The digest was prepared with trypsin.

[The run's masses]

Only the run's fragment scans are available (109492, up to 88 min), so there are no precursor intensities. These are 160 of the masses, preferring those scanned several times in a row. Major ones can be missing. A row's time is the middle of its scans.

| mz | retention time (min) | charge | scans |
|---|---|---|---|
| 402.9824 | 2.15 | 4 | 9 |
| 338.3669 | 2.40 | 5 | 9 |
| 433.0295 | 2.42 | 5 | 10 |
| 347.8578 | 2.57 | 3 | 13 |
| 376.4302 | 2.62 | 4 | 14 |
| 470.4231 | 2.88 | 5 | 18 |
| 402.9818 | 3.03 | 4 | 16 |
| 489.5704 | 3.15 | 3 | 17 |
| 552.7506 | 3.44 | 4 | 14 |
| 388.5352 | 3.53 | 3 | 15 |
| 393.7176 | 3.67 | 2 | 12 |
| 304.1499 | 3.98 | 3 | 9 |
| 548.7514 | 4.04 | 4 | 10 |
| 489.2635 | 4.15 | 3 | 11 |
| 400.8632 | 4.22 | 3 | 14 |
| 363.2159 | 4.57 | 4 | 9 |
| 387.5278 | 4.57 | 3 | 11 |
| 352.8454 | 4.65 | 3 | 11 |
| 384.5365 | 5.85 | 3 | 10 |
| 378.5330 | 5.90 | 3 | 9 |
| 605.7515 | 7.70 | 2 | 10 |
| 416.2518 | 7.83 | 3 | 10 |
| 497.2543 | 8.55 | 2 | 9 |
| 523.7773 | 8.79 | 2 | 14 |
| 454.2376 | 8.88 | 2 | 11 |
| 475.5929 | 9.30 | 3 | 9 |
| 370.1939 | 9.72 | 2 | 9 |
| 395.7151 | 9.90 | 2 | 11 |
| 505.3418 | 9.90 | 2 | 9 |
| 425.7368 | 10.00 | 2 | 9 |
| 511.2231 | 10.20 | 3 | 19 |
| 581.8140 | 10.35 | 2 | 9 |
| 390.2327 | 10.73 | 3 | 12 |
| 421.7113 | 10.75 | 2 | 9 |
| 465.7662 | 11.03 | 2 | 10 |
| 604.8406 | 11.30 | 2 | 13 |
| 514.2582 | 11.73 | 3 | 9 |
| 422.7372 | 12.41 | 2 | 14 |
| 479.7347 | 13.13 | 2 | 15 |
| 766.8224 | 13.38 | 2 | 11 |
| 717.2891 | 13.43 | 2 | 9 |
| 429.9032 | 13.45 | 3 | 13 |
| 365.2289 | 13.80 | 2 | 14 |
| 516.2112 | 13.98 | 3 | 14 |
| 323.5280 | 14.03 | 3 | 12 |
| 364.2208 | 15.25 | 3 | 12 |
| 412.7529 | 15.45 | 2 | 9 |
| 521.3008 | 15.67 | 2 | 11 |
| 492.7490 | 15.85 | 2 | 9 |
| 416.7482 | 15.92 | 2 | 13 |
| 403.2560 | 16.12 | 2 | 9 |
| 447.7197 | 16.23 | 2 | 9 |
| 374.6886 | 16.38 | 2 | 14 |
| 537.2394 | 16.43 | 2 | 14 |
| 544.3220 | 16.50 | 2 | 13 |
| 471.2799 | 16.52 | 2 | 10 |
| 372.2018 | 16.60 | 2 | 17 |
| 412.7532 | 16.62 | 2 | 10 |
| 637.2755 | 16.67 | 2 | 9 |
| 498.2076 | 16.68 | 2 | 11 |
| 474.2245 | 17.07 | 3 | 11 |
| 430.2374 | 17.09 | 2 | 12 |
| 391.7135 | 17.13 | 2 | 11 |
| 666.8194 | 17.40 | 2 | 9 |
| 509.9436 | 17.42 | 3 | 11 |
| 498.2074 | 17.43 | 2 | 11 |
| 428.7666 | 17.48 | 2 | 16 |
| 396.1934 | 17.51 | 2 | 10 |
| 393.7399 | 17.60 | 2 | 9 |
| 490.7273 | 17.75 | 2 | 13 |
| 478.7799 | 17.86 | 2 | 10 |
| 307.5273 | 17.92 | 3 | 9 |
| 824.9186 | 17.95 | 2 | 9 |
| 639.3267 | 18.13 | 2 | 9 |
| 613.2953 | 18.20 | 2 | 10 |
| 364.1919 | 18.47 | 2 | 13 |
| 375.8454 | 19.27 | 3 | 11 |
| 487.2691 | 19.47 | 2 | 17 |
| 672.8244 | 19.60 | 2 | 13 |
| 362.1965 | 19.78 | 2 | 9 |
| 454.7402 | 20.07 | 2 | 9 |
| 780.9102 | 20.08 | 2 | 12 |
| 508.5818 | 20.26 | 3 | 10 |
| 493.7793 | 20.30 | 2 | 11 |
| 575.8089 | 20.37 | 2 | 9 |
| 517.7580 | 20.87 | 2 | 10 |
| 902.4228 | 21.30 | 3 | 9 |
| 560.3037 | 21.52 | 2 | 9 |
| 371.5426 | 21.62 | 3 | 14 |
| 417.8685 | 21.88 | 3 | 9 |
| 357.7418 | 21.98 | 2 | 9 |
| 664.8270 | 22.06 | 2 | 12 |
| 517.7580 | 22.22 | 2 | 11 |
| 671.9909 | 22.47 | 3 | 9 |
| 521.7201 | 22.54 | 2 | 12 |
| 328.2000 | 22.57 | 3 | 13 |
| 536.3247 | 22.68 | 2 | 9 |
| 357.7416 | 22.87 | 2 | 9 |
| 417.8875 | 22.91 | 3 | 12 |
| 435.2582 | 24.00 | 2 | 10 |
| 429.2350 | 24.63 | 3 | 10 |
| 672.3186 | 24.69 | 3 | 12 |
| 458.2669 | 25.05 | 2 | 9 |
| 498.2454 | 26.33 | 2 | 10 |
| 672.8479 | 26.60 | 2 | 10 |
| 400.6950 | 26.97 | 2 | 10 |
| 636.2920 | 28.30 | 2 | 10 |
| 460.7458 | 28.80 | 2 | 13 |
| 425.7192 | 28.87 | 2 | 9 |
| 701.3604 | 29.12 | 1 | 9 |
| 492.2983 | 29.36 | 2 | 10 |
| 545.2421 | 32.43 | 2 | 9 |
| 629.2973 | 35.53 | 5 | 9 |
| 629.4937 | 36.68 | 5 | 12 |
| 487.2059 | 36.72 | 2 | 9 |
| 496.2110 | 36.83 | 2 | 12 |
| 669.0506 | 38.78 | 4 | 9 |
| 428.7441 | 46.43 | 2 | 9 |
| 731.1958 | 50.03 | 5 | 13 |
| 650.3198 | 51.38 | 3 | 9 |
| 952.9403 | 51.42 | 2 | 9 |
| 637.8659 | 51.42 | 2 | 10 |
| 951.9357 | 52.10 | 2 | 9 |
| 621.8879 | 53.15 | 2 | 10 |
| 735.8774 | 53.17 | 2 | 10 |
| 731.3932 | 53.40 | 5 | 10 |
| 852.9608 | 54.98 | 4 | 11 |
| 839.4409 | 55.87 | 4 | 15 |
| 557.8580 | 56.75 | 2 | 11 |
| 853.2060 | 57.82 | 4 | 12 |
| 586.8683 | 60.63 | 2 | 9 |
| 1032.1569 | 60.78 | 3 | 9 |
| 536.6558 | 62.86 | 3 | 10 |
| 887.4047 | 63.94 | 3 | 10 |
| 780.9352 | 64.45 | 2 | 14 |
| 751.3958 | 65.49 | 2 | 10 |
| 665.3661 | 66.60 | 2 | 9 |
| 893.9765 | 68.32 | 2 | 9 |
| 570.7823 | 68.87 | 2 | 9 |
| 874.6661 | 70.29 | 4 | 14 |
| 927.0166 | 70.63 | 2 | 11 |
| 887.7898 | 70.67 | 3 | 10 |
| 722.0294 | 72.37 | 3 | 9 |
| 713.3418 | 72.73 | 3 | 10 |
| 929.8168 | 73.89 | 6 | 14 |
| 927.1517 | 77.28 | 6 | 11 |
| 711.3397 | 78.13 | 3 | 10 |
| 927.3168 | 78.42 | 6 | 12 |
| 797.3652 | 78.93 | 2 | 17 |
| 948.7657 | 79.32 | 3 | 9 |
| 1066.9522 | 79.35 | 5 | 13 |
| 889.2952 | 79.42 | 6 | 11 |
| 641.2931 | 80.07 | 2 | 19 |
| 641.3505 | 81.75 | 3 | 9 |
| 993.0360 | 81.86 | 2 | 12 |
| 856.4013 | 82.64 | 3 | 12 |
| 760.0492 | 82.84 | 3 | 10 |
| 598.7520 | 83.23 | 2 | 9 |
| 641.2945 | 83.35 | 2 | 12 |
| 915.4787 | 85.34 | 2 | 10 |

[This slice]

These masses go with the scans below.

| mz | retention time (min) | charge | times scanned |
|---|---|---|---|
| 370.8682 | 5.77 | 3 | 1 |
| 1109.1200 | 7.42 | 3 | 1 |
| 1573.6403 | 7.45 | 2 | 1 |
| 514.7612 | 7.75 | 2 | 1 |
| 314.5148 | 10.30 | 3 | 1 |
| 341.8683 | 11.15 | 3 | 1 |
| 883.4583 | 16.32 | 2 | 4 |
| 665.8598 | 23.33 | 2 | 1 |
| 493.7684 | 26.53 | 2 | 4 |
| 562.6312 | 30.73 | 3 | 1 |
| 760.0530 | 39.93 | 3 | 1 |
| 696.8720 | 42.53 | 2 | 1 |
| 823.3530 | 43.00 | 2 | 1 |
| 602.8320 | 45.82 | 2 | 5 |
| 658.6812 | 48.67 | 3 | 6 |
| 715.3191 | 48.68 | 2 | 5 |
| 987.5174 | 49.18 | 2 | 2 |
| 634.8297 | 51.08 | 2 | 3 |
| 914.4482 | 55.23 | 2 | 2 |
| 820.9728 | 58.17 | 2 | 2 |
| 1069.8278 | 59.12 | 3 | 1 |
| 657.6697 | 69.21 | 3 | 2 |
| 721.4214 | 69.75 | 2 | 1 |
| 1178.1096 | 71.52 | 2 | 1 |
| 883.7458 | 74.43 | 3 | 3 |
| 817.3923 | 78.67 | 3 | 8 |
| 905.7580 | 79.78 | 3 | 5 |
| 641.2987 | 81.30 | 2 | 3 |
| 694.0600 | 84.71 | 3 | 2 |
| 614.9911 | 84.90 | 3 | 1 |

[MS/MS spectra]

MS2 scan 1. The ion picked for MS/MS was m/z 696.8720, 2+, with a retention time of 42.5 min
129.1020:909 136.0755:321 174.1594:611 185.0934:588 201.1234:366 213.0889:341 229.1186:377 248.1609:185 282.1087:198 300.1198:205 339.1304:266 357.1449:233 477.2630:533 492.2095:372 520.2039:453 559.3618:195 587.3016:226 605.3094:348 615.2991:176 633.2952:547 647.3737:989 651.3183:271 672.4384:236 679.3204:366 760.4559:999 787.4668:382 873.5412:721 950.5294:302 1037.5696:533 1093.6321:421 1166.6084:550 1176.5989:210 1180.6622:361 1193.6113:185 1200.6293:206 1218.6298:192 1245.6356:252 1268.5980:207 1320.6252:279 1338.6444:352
Explained peaks:
- y_2, 248.1609
- y_4, 477.2630
- y_6, 647.3737
- y_7, 760.4559
- y_8, 873.5412
- y_10, 1093.6321
- y_11, 1180.6622
- b_2, 213.0889
- b_3, 300.1198
- b_4, 357.1449
- b_5, 520.2039
- b_6, 633.2952
- y_1-18, 129.1020
- b_3-18, 282.1087
- b_4-18, 339.1304
- a_2, 185.0934
- a_5, 492.2095
- Imm-Y, 136.0755
Best hit: DPSGYIIGITQTK [confident, 99%]

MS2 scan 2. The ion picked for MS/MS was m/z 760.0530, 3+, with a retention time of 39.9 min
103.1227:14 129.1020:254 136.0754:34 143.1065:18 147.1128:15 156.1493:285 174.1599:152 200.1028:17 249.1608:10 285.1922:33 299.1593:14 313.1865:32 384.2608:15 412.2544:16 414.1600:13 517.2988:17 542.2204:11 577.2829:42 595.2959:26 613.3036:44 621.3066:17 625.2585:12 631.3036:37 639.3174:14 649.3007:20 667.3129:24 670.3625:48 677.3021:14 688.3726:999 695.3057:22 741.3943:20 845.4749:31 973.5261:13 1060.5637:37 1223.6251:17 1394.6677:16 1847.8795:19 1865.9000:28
Explained peaks:
- y_1, 147.1128
- y_5, 517.2988
- y_8, 845.4749
- y_9, 973.5261
- y_10, 1060.5637
- y_11, 1223.6251
- y_17, 1865.9000
- b_3, 200.1028
- b_4, 313.1865
- b_5, 412.2544
- y_1-18, 129.1020
- y_17-18, 1847.8795
- a_4, 285.1922
- a_5, 384.2608
- Imm-Y, 136.0754
Best hit: AAGIVPSNDQTYSQSQIADALK selected as M+1 [probable, 90%]

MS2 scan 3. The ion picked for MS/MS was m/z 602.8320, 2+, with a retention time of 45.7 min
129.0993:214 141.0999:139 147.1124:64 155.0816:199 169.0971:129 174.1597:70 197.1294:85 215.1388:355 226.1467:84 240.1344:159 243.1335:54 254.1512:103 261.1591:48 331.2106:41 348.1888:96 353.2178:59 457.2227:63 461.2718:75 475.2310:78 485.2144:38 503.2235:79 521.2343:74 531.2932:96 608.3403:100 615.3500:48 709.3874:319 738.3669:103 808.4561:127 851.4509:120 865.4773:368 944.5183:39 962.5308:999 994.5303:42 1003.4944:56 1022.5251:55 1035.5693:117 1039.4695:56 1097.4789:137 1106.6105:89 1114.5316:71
Explained peaks:
- y_1, 147.1124
- y_2, 261.1591
- y_3, 348.1888
- y_4, 461.2718
- y_5, 608.3403
- y_6, 709.3874
- y_7, 808.4561
- y_8, 865.4773
- y_9, 962.5308
- b_2, 243.1335
- a_2, 215.1388
- int. PG, 155.0816
- int. PGV, 254.1512
- int. PGVTFL, 615.3500
Best hit: ELPGVTFLSNK [confident, 99%]

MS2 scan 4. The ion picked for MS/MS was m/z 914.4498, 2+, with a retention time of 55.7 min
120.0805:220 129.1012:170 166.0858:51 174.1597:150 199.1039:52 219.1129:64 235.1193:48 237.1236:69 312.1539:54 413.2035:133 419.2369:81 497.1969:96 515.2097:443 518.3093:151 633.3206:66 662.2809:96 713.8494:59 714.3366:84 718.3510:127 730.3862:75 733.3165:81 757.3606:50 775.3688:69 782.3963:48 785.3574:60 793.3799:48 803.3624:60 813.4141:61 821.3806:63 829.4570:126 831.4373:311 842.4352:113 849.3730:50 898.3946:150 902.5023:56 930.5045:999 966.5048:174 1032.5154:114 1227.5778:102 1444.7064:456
Explained peaks:
- y_1, 166.0858
- y_2, 237.1236
- y_8, 898.3946
- b_4, 413.2035
- b_7, 718.3510
- b_8, 831.4373
- b_9, 930.5045
- b_14, 1444.7064
- y_2-18, 219.1129
- b_14-18(2+), 713.8494
- int. PH, 235.1193
- int. PVD, 312.1539
- int. PHAI, 419.2369
- int. PSNTD, 515.2097
- int. PHAIV, 518.3093
- int. PSNTDF, 662.2809
- Imm-F, 120.0805
Best hit: TPVDPHAIVPSNTDFAF [confident, 99%]

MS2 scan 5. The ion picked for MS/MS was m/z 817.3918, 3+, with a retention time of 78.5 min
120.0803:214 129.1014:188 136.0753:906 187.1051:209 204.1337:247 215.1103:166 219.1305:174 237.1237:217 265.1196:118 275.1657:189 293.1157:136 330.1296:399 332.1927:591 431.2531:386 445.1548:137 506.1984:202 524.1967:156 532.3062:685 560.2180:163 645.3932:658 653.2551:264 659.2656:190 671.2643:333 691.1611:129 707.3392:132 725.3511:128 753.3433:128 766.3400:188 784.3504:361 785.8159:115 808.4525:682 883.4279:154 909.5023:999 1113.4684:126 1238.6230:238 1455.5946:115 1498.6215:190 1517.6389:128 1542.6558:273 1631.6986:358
Explained peaks:
- y_2, 204.1337
- y_4, 332.1927
- y_6, 532.3062
- y_7, 645.3932
- y_8, 808.4525
- y_9, 909.5023
- y_12, 1238.6230
- b_5, 524.1967
- b_6, 671.2643
- b_7, 784.3504
- b_8, 883.4279
- b_10, 1113.4684
- y_1-18, 129.1014
- y_2-17, 187.1051
- b_6-18, 653.2551
- b_7-18, 766.3400
- int. TY-28, 237.1237
- int. TY, 265.1196
- int. VDD, 330.1296
- int. DDVD, 445.1548
- Imm-F, 120.0803
- Imm-Y, 136.0753
Best hit: SGSYEFIVDDVDDVTYLTVGAGK [confident, 99%]

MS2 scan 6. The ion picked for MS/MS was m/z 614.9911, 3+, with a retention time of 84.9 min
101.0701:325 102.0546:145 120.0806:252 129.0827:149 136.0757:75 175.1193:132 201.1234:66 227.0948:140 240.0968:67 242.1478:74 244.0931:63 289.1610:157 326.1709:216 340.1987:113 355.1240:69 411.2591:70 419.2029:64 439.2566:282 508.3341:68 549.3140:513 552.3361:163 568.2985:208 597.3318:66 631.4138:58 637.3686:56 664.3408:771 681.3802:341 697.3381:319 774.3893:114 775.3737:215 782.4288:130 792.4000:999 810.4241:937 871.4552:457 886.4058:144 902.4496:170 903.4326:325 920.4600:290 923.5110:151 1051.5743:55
Explained peaks:
- y_1, 175.1193
- y_2, 289.1610
- y_4, 549.3140
- y_5, 664.3408
- y_6, 792.4000
- y_7, 920.4600
- b_4, 439.2566
- b_5, 552.3361
- b_6, 681.3802
- b_7, 810.4241
- b_8, 923.5110
- b_9, 1051.5743
- y_3-17, 419.2029
- y_6-18, 774.3893
- y_6-17, 775.3737
- y_7-18, 902.4496
- y_7-17, 903.4326
- a_4, 411.2591
- a_7, 782.4288
- int. LQ, 242.1478
- int. QD, 244.0931
- int. PEV, 326.1709
- int. PEVLE, 568.2985
- int. PEVLEE, 697.3381
- Imm-Q, 101.0701
- Imm-E, 102.0546
- Imm-F, 120.0806
Best hit: IPEVLEELQQDLFNR [confident, 99%]

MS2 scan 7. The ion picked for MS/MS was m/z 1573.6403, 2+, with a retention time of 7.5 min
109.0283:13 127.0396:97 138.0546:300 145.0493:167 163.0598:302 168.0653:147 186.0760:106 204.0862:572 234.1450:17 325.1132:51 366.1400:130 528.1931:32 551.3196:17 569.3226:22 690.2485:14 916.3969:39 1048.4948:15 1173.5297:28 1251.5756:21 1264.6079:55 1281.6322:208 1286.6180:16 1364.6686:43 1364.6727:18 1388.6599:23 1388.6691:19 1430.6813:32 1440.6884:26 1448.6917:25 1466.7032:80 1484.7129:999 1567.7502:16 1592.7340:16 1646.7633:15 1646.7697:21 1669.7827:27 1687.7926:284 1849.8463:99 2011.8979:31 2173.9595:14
Explained peaks: nothing assigned
Best hit: not identified

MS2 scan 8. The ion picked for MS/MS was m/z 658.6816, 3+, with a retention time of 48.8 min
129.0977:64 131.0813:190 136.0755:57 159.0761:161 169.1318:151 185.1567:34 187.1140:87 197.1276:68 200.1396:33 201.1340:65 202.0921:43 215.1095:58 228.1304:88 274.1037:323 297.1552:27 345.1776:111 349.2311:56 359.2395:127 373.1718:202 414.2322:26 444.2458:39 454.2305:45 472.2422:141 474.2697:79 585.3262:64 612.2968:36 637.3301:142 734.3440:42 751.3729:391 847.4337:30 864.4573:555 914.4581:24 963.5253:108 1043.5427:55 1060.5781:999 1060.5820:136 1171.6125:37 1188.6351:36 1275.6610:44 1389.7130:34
Explained peaks:
- y_3, 359.2395
- y_4, 474.2697
- y_5, 637.3301
- y_6, 751.3729
- y_7, 864.4573
- y_8, 963.5253
- y_9, 1060.5781
- y_10, 1188.6351
- y_11, 1275.6610
- y_12, 1389.7130
- b_2, 159.0761
- b_3, 274.1037
- b_4, 373.1718
- b_5, 472.2422
- b_6, 585.3262
- b_9, 914.4581
- y_6-17, 734.3440
- y_7-17, 847.4337
- y_9-17, 1043.5427
- y_10-17, 1171.6125
- b_5-18, 454.2305
- a_2, 131.0813
- a_4, 345.1776
- a_5, 444.2458
- int. PV-28, 169.1318
- int. PV, 197.1276
- int. VLNS, 414.2322
- Imm-Y, 136.0755
Best hit: SADVVLNSQPVLNYDALR [confident, 99%]

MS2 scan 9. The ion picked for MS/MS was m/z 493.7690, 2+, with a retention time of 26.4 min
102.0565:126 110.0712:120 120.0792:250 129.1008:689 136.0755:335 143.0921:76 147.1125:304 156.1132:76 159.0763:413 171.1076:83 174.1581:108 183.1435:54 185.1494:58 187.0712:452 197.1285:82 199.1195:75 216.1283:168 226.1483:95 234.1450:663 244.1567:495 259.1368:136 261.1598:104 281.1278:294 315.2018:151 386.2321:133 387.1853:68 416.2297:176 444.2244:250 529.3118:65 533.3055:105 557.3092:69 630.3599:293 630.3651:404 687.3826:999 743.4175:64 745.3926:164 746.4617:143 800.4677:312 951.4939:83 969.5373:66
Explained peaks:
- y_1, 147.1125
- y_3, 315.2018
- y_5, 533.3055
- y_6, 630.3599
- y_7, 687.3826
- y_8, 800.4677
- b_2, 187.0712
- y_1-18, 129.1008
- a_2, 159.0763
- Imm-F, 120.0792
Best hit: GEIGPFAAPK [confident, 99%]

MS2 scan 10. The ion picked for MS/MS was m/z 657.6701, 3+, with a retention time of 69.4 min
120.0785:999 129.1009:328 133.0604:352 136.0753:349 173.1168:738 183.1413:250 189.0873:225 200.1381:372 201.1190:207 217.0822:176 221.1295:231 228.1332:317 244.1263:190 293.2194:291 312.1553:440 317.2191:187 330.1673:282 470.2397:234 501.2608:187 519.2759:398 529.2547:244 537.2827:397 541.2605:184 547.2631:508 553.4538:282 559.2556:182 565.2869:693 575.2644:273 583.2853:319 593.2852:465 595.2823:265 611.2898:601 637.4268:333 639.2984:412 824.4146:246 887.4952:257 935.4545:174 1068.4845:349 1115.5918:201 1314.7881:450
Explained peaks:
- y_3, 317.2191
- y_7, 824.4146
- y_9, 1068.4845
- b_2, 217.0822
- b_3, 330.1673
- y_1-18, 129.1009
- y_8-18, 935.4545
- b_3-18, 312.1553
- a_2, 189.0873
- Imm-Y, 136.0753
Best hit: DTLVLLTFDENETYGIK [probable, 90%]

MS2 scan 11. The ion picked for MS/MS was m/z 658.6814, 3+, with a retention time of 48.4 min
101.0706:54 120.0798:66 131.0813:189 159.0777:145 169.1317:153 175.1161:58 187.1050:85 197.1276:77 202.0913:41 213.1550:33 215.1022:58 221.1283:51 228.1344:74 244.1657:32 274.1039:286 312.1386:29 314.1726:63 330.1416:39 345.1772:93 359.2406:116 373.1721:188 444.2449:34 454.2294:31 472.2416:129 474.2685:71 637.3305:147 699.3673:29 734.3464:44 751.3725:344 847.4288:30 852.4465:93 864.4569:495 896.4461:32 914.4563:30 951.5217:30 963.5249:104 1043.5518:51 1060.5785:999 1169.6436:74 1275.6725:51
The same precursor as scan 8 and at about the same time. Shared peaks include that scan's y_3, y_4, y_5, y_6, y_7, y_8, y_9 and y_11.
Explained peaks:
- y_1, 175.1161
- y_3, 359.2406
- y_4, 474.2685
- y_5, 637.3305
- y_6, 751.3725
- y_7, 864.4569
- y_8, 963.5249
- y_9, 1060.5785
- y_11, 1275.6725
- b_2, 159.0777
- b_3, 274.1039
- b_4, 373.1721
- b_5, 472.2416
- b_7, 699.3673
- b_9, 914.4563
- y_6-17, 734.3464
- y_7-17, 847.4288
- y_9-17, 1043.5518
- b_5-18, 454.2294
- b_9-18, 896.4461
- a_2, 131.0813
- a_4, 345.1772
- a_5, 444.2449
- int. PV-28, 169.1317
- int. PV, 197.1276
- int. DV, 215.1022
- int. LN, 228.1344
- int. DVV, 314.1726
- int. NSQ, 330.1416
- Imm-Q, 101.0706
Best hit: SADVVLNSQPVLNYDALR [confident, 99%]

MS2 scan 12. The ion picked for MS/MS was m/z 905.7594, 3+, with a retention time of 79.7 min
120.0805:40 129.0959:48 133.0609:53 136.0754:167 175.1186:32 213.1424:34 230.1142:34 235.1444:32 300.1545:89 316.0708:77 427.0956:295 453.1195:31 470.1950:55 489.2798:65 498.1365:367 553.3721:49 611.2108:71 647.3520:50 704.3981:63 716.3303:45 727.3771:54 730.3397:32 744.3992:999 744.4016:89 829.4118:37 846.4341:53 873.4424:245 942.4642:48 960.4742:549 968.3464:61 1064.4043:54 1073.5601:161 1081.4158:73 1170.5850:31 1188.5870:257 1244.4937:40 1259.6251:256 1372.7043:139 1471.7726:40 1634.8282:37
Explained peaks:
- y_1, 175.1186
- y_4, 489.2798
- y_6, 647.3520
- y_7, 744.3992
- y_8, 873.4424
- y_9, 960.4742
- y_10, 1073.5601
- y_11, 1188.5870
- y_12, 1259.6251
- y_13, 1372.7043
- y_14, 1471.7726
- y_15, 1634.8282
- b_3, 427.0956
- b_4, 498.1365
- b_5, 611.2108
- b_9, 968.3464
- b_11, 1244.4937
- y_7-17, 727.3771
- y_9-18, 942.4642
- y_11-18, 1170.5850
- b_10-17, 1064.4043
- int. IAD, 300.1545
- Imm-Y, 136.0754
Best hit: C(triox)M(ox)QALNDAGIYVIADLSEPSASINR [probable, 85%]

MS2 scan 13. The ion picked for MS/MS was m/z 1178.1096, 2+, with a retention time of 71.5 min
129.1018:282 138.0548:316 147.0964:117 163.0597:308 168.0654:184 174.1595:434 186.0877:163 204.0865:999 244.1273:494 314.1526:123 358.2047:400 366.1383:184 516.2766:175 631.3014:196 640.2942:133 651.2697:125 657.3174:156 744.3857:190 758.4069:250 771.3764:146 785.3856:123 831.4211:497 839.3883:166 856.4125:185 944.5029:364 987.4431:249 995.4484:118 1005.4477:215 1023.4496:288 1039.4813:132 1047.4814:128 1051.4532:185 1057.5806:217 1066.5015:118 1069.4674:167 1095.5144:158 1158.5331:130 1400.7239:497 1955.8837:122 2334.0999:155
Explained peaks:
- y_3, 358.2047
- y_5, 516.2766
- y_6, 631.3014
- y_7, 744.3857
- y_8, 831.4211
- y_9, 944.5029
- y_10, 1057.5806
- y_13, 1400.7239
- b_6, 657.3174
- b_7, 785.3856
- b_8, 856.4125
- y_1-18, 129.1018
- y_2-17, 244.1273
- b_6-17, 640.2942
- b_8-17, 839.3883
Best hit: VDVTNQQAVDDLLLSLDGTPNK [confident, 99%]

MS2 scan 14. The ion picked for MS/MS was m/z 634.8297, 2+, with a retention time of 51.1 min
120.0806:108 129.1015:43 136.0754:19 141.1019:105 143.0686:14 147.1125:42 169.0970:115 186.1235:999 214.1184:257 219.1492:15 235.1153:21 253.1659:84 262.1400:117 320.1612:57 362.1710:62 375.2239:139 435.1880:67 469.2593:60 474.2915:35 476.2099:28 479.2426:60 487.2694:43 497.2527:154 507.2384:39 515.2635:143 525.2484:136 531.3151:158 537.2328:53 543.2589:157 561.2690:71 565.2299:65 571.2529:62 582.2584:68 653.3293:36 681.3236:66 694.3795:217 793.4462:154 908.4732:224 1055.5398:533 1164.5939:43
Explained peaks:
- y_1, 147.1125
- y_2, 262.1400
- y_3, 375.2239
- y_4, 474.2915
- y_5, 531.3151
- y_6, 694.3795
- y_7, 793.4462
- y_8, 908.4732
- y_9, 1055.5398
- b_2, 214.1184
- b_4, 476.2099
- y_1-18, 129.1015
- a_2, 186.1235
- int. VYG, 320.1612
- int. VFD, 362.1710
- int. DVYG, 435.1880
- Imm-F, 120.0806
- Imm-Y, 136.0754
Best hit: NVFDVYGVIDK [confident, 99%]

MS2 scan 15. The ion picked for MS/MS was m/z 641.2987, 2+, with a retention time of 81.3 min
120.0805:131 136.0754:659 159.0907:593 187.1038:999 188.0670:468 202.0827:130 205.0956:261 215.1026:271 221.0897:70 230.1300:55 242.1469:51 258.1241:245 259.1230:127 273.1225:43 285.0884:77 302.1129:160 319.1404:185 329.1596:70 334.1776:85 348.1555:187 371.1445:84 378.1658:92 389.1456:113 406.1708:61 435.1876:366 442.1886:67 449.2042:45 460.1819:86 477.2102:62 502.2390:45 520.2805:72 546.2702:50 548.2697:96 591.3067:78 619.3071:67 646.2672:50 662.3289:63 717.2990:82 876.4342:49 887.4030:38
Explained peaks:
- y_1, 205.0956
- y_2, 319.1404
- y_3, 406.1708
- y_4, 477.2102
- b_2, 215.1026
- b_3, 378.1658
- b_4, 435.1876
- b_5, 548.2697
- b_6, 619.3071
- b_8, 876.4342
- y_2-17, 302.1129
- y_3-17, 389.1456
- y_4-17, 460.1819
- y_5-17, 646.2672
- y_6-17, 717.2990
- y_8-17, 887.4030
- a_5, 520.2805
- int. SN, 202.0827
- int. YG, 221.0897
- int. AW-28, 230.1300
- int. AW, 258.1241
- int. AWA, 329.1596
- int. YGI, 334.1776
- Imm-Y, 136.0754
- Imm-W, 159.0907
Best hit: DVYGIAWASNW [confident, 99%]

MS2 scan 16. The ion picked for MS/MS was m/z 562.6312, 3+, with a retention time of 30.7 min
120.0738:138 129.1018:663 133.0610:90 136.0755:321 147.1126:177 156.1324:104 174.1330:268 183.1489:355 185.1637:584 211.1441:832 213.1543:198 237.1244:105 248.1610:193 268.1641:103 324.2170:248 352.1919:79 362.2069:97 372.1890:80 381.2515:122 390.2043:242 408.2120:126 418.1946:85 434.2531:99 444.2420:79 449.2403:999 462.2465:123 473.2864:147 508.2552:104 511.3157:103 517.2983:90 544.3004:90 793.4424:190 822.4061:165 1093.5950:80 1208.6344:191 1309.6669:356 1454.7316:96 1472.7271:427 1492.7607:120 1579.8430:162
Explained peaks: nothing assigned
Best hit: no peptide assigned

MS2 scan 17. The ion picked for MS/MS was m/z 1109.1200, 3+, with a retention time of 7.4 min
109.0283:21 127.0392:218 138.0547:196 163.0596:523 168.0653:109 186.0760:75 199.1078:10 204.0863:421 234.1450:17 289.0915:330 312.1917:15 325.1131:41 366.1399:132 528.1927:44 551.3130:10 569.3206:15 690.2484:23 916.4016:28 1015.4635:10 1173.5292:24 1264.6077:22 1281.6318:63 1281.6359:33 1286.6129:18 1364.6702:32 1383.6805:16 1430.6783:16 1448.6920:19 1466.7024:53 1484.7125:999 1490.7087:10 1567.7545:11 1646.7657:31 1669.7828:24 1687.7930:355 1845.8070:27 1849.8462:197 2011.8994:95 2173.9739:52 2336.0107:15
Explained peaks:
- y_2, 234.1450
- b_2, 199.1078
- b_3, 312.1917
- b_6, 569.3206
- b_6-18, 551.3130
- HexNAc fragment, 138.0547
- HexNAc-2H2O, 168.0653
- HexNAc-H2O, 186.0760
- HexNAc, 204.0863
- HexHexNAc, 366.1399
- Hex2HexNAc, 528.1927
- Y0, 1281.6318
- Y1, 1484.7125
- Y2, 1687.7930
- Y3, 1849.8462
- Y4, 2011.8994
- Y5, 2173.9739
Best hit: TPIGTVSYNDSK with an N-glycan of about 2044 Da, composition not settled [probable, 90%]

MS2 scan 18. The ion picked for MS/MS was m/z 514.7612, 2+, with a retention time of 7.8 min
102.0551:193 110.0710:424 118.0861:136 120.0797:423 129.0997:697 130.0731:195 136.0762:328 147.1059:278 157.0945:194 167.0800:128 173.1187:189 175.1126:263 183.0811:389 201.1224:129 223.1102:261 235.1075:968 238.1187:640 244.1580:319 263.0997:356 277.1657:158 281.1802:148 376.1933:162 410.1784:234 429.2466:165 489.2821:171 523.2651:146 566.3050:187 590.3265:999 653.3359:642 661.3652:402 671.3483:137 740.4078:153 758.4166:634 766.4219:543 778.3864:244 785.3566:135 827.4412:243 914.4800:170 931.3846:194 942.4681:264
Explained peaks:
- y_4, 429.2466
- y_5, 566.3050
- y_6, 653.3359
- y_7, 766.4219
- b_2, 263.0997
- b_7, 785.3566
- a_2, 235.1075
- int. SHNA, 410.1784
- Imm-H, 110.0710
- Imm-F, 120.0797
Best hit: DFLSHNAPK [confident, 99%]

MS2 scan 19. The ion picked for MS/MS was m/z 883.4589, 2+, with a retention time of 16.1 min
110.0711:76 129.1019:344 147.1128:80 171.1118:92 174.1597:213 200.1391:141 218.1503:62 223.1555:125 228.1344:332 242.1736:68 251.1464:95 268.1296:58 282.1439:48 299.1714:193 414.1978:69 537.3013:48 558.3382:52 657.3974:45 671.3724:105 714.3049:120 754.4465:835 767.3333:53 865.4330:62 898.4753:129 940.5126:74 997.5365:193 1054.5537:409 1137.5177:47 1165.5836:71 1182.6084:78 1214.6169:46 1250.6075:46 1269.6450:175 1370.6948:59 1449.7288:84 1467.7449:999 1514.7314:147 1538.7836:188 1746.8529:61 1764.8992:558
Explained peaks:
- y_1, 147.1128
- y_2, 218.1503
- y_7, 657.3974
- y_8, 754.4465
- y_10, 940.5126
- y_11, 997.5365
- y_12, 1054.5537
- y_13, 1182.6084
- y_14, 1269.6450
- y_15, 1370.6948
- y_16, 1467.7449
- y_17, 1538.7836
- b_2, 228.1344
- b_3, 299.1714
- y_1-18, 129.1019
- y_13-17, 1165.5836
- y_16-18, 1449.7288
- b_3-17, 282.1439
- a_2, 200.1391
- int. PTSQ, 414.1978
- int. PPTGAL, 537.3013
Best hit: NLAPTSQGGGEPPTGALAK [confident, 99%]

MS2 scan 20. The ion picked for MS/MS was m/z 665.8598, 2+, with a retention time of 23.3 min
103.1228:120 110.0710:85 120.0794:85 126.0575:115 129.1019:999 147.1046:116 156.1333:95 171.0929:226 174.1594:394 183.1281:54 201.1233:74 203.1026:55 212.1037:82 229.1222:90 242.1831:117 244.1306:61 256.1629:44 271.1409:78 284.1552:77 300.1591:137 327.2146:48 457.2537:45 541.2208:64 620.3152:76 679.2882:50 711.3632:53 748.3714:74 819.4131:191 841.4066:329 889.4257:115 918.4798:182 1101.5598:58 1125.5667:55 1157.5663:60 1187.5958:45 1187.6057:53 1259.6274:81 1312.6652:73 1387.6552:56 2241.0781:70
Explained peaks:
- y_4, 457.2537
- y_5, 620.3152
- y_6, 748.3714
- y_7, 819.4131
- y_8, 918.4798
- b_2, 229.1222
- b_3, 300.1591
- a_2, 201.1233
Best hit: IDAIVAQYPQGR [confident, 99%]

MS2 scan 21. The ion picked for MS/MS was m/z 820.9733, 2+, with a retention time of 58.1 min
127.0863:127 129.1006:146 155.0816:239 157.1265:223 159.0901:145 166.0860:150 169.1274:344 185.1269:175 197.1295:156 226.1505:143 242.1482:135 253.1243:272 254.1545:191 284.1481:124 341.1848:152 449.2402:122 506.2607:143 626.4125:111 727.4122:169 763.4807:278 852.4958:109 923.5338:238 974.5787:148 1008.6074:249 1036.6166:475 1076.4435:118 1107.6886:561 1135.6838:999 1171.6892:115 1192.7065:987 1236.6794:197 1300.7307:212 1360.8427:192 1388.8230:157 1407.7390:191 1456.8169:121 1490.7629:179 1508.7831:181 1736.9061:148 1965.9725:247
Explained peaks:
- y_1, 166.0860
- y_4, 449.2402
- y_5, 506.2607
- y_11, 1171.6892
- y_12, 1300.7307
- y_14, 1456.8169
- b_2, 185.1269
- b_3, 242.1482
- b_7, 727.4122
- b_9, 923.5338
- b_10, 1036.6166
- b_11, 1135.6838
- b_12, 1192.7065
- b_14, 1388.8230
- a_11, 1107.6886
- int. GP-28, 127.0863
- int. GP, 155.0816
- int. PV, 197.1295
- int. GPVS, 341.1848
Best hit: ALGVETRPVLVGPVSF [confident, 99%]

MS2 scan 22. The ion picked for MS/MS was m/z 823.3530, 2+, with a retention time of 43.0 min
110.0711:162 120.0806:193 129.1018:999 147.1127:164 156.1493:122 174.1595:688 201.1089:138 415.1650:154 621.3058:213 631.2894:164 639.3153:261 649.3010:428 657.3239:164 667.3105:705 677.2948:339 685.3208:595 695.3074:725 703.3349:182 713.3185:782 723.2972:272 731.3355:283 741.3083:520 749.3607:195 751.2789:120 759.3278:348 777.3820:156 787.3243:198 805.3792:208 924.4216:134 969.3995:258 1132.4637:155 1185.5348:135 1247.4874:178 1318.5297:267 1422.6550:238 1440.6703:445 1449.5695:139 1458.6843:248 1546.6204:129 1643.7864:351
Explained peaks:
- y_1, 147.1127
- y_9, 969.3995
- y_10, 1132.4637
- y_11, 1247.4874
- y_12, 1318.5297
- y_13, 1449.5695
- y_14, 1546.6204
- b_6, 677.2948
- y_1-18, 129.1018
- a_6, 649.3010
- Imm-F, 120.0806
Best hit: VPMADYFACGDDDVK [probable, 90%]

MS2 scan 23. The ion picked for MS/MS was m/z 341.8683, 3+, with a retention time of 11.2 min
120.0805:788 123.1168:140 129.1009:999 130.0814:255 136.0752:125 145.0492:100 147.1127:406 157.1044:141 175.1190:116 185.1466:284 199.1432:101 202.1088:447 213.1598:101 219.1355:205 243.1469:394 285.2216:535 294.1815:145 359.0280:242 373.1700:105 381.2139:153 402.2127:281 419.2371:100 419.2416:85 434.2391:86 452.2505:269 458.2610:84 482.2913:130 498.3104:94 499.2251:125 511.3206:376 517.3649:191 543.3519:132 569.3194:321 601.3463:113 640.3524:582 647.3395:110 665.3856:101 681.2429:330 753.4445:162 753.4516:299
Explained peaks:
- y_1, 147.1127
- y_2, 294.1815
- y_3, 381.2139
- y_4, 452.2505
- b_4, 458.2610
- y_1-18, 129.1009
- y_4-18, 434.2391
- Imm-F, 120.0805
Best hit: LKDTIASFK selected as M+1 [probable, 95%]

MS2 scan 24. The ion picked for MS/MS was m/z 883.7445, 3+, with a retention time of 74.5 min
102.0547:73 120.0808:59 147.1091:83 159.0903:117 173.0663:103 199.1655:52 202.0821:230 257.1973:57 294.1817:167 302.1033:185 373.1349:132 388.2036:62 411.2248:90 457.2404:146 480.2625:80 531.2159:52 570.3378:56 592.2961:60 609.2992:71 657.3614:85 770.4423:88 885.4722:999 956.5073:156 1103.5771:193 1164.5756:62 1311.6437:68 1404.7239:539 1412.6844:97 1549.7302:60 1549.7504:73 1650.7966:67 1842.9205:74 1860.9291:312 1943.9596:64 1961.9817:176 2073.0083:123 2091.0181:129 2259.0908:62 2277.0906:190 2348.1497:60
Explained peaks:
- y_2, 294.1817
- y_3, 480.2625
- y_4, 609.2992
- y_9, 1164.5756
- y_10, 1311.6437
- y_11, 1412.6844
- y_12, 1549.7504
- y_13, 1650.7966
- y_15, 1860.9291
- y_16, 1961.9817
- y_17, 2091.0181
- y_18, 2277.0906
- y_19, 2348.1497
- y_15-18, 1842.9205
- y_16-18, 1943.9596
- y_17-18, 2073.0083
- y_18-18, 2259.0908
- Imm-E, 102.0547
- Imm-F, 120.0808
- Imm-W, 159.0903
Best hit: NGEAWETPLTHTFNAEQIEWFK selected as M+1 [likely, 75%] or EGEAWETPLSHTFNAEQIEWFK [unlikely, 15%]
The evidence is split between these peptides.

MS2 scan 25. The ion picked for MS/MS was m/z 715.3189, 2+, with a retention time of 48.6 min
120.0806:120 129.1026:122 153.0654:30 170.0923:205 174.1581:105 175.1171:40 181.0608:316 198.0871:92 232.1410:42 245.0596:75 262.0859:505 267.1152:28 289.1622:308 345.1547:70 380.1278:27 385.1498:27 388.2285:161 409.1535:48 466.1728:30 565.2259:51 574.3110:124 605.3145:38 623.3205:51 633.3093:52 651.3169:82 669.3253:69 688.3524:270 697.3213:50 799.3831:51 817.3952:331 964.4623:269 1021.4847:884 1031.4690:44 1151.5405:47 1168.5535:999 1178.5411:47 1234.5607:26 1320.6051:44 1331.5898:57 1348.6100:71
Explained peaks:
- y_1, 175.1171
- y_2, 232.1410
- y_3, 289.1622
- y_4, 388.2285
- y_5, 574.3110
- y_6, 688.3524
- y_7, 817.3952
- y_8, 964.4623
- y_9, 1021.4847
- y_10, 1168.5535
- b_2, 262.0859
- b_3, 409.1535
- b_4, 466.1728
- y_7-18, 799.3831
- b_2-64, 198.0871
- b_2-17, 245.0596
- b_3-64, 345.1547
- Imm-F, 120.0806
Best hit: NM(ox)FGFENWVGGR [confident, 99%]

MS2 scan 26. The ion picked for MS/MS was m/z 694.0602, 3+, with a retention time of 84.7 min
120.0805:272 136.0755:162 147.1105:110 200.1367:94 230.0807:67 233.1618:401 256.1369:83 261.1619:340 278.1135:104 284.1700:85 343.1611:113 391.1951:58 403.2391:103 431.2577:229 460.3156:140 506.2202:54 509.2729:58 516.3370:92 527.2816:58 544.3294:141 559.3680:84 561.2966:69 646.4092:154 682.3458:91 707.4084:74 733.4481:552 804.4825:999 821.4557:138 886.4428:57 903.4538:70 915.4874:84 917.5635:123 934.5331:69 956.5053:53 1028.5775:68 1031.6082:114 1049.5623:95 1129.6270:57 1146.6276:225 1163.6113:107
Explained peaks:
- y_1, 147.1105
- y_4, 460.3156
- y_6, 646.4092
- y_7, 733.4481
- y_8, 804.4825
- y_9, 917.5635
- y_10, 1031.6082
- y_11, 1146.6276
- b_2, 261.1619
- b_4, 431.2577
- b_6, 707.4084
- b_7, 821.4557
- b_8, 934.5331
- b_9, 1049.5623
- b_10, 1163.6113
- y_11-17, 1129.6270
- a_2, 233.1618
- int. YN, 278.1135
- int. NID, 343.1611
- int. IYN, 391.1951
- int. YNID, 506.2202
- Imm-F, 120.0805
- Imm-Y, 136.0755
Best hit: IFIGIYNIDNIASSVSIIK [confident, 99%]

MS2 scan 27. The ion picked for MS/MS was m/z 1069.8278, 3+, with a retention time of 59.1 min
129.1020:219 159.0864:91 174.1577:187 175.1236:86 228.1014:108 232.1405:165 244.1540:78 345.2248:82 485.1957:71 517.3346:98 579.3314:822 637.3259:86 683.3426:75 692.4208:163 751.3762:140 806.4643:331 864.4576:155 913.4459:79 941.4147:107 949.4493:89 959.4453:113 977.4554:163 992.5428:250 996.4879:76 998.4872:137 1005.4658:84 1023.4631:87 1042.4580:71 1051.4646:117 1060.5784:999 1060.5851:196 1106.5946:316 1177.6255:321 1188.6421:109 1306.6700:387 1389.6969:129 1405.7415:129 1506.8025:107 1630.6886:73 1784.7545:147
Explained peaks:
- y_2, 232.1405
- y_3, 345.2248
- y_5, 579.3314
- y_6, 692.4208
- y_7, 806.4643
- y_8, 992.5428
- y_9, 1106.5946
- y_10, 1177.6255
- y_11, 1306.6700
- y_12, 1405.7415
- y_13, 1506.8025
- b_14, 1630.6886
- b_19(2+), 1051.4646
- b_3-18, 228.1014
- b_16-18, 1784.7545
- b_19-18(2+), 1042.4580
Best hit: GTSDDTFYDHYSQLATVEANWNLPHLGR [probable, 90%]

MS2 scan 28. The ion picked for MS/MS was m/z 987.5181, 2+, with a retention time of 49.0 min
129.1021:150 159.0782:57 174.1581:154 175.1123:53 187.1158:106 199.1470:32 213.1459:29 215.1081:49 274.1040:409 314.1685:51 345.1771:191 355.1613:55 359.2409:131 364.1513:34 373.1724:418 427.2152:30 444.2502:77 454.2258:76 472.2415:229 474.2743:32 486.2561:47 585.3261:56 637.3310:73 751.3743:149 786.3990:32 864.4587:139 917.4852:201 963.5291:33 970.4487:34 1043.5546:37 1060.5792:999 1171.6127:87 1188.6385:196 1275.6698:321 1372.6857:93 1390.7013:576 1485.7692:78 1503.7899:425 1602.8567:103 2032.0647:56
The same neutral mass as scan 11, in a different charge state. The peaks in common include that scan's b_5, y_3, y_5, y_6, y_7, y_8, y_9 and y_11.
Explained peaks:
- y_3, 359.2409
- y_5, 637.3310
- y_6, 751.3743
- y_7, 864.4587
- y_8, 963.5291
- y_9, 1060.5792
- y_10, 1188.6385
- y_11, 1275.6698
- b_2, 159.0782
- b_3, 274.1040
- b_4, 373.1724
- b_5, 472.2415
- b_6, 585.3261
- b_8, 786.3990
- y_9-17, 1043.5546
- y_10-17, 1171.6127
- y_12-17, 1372.6857
- y_13-17, 1485.7692
- b_4-18, 355.1613
- b_5-18, 454.2258
- a_4, 345.1771
Best hit: SADVVLNSQPVLNYDALR [confident, 99%]

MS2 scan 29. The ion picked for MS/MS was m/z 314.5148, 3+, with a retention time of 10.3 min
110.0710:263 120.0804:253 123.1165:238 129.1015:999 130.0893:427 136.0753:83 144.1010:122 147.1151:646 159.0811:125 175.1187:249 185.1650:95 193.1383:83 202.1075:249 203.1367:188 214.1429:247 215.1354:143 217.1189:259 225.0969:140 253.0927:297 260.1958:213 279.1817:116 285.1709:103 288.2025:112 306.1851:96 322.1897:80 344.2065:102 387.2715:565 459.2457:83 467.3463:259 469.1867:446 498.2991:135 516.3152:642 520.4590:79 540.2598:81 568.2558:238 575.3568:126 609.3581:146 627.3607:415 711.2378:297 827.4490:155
Explained peaks:
- y_1, 147.1151
- y_2, 260.1958
- y_5, 575.3568
- y_7, 827.4490
- b_4, 469.1867
- y_1-18, 129.1015
- Imm-H, 110.0710
Best hit: IDHCIVIK selected as M+1 [confident, 99%]

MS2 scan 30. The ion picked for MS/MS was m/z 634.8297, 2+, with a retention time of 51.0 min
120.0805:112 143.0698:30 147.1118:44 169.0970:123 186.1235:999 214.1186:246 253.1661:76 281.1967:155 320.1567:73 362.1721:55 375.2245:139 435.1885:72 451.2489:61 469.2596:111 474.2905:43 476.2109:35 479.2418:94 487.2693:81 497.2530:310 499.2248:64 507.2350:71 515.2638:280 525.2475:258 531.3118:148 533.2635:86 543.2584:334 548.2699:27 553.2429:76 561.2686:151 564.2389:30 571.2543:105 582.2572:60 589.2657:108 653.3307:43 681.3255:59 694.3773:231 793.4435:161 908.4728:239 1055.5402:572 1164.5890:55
Same precursor as scan 14 and at about the same time. The peaks in common include scan 14's y_1, y_3, y_4, y_5, y_6, y_7, y_8 and y_9.
Explained peaks:
- y_1, 147.1118
- y_3, 375.2245
- y_4, 474.2905
- y_5, 531.3118
- y_6, 694.3773
- y_7, 793.4435
- y_8, 908.4728
- y_9, 1055.5402
- b_2, 214.1186
- b_4, 476.2109
- a_2, 186.1235
- int. VFD, 362.1721
- int. DVYG, 435.1885
- Imm-F, 120.0805
Best hit: NVFDVYGVIDK [confident, 99%]

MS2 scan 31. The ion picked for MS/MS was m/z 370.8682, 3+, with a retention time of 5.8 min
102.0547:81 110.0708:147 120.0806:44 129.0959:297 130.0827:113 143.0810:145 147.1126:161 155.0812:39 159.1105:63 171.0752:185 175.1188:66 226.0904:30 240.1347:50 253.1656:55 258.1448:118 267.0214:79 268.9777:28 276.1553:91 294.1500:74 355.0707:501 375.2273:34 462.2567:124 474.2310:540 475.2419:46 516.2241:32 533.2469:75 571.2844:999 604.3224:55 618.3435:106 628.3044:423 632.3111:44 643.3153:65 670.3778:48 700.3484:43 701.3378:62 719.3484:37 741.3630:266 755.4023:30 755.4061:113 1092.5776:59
Explained peaks:
- y_1, 147.1126
- y_2, 276.1553
- y_3, 375.2273
- y_4, 462.2567
- y_6, 618.3435
- y_7, 755.4061
- y_2-18, 258.1448
- b_4-18, 475.2419
- b_5-17, 533.2469
- b_6-17, 632.3111
- b_7-17, 719.3484
- b_9-17(2+), 474.2310
- Imm-E, 102.0547
- Imm-H, 110.0708
Best hit: QNIHGVSVEK [confident, 99%]

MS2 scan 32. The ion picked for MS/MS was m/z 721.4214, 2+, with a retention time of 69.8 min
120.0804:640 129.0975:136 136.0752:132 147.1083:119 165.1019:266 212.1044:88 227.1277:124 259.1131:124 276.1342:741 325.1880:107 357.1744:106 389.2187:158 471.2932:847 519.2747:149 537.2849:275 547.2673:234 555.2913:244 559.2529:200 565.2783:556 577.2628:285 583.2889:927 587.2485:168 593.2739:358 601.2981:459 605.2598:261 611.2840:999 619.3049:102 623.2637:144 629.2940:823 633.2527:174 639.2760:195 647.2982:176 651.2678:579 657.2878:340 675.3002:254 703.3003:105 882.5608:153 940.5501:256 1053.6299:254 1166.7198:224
Explained peaks:
- y_4, 471.2932
- y_8, 940.5501
- y_9, 1053.6299
- y_10, 1166.7198
- b_2, 276.1342
- b_3, 389.2187
- int. LPN, 325.1880
- int. IDQ, 357.1744
- Imm-F, 120.0804
Best hit: FQIIDQLLPNLK [likely, 70%]

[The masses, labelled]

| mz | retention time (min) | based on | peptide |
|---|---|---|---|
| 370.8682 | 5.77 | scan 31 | QNIHGVSVEK |
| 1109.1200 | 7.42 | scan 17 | TPIGTVSYNDSK plus an N-glycan near 2044 Da; its composition is open |
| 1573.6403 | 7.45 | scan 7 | unknown |
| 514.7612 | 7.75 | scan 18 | DFLSHNAPK |
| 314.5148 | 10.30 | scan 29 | IDHCIVIK selected as M+1 |
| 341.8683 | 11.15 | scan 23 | LKDTIASFK selected as M+1 |
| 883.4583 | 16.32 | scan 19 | NLAPTSQGGGEPPTGALAK |
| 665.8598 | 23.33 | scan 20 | IDAIVAQYPQGR |
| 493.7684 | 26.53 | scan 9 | GEIGPFAAPK |
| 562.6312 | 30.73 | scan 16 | unknown |
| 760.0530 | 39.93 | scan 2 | AAGIVPSNDQTYSQSQIADALK selected as M+1 |
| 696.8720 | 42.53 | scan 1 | DPSGYIIGITQTK |
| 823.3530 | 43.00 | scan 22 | VPMADYFACGDDDVK |
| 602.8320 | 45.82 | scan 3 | ELPGVTFLSNK |
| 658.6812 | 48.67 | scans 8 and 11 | SADVVLNSQPVLNYDALR |
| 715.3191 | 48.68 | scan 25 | NM(ox)FGFENWVGGR |
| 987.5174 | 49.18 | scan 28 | SADVVLNSQPVLNYDALR |
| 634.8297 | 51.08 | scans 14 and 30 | NVFDVYGVIDK |
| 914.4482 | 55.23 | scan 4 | TPVDPHAIVPSNTDFAF |
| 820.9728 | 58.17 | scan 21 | ALGVETRPVLVGPVSF |
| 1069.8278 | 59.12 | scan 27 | GTSDDTFYDHYSQLATVEANWNLPHLGR |
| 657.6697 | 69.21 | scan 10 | DTLVLLTFDENETYGIK |
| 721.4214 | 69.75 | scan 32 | FQIIDQLLPNLK (uncertain) |
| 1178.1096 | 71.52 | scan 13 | VDVTNQQAVDDLLLSLDGTPNK |
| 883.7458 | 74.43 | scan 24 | NGEAWETPLTHTFNAEQIEWFK selected as M+1 (uncertain) |
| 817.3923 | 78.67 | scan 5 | SGSYEFIVDDVDDVTYLTVGAGK |
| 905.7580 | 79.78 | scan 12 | C(triox)M(ox)QALNDAGIYVIADLSEPSASINR |
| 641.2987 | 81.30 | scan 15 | DVYGIAWASNW |
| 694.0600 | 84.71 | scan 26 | IFIGIYNIDNIASSVSIIK |
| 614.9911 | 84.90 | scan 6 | IPEVLEELQQDLFNR |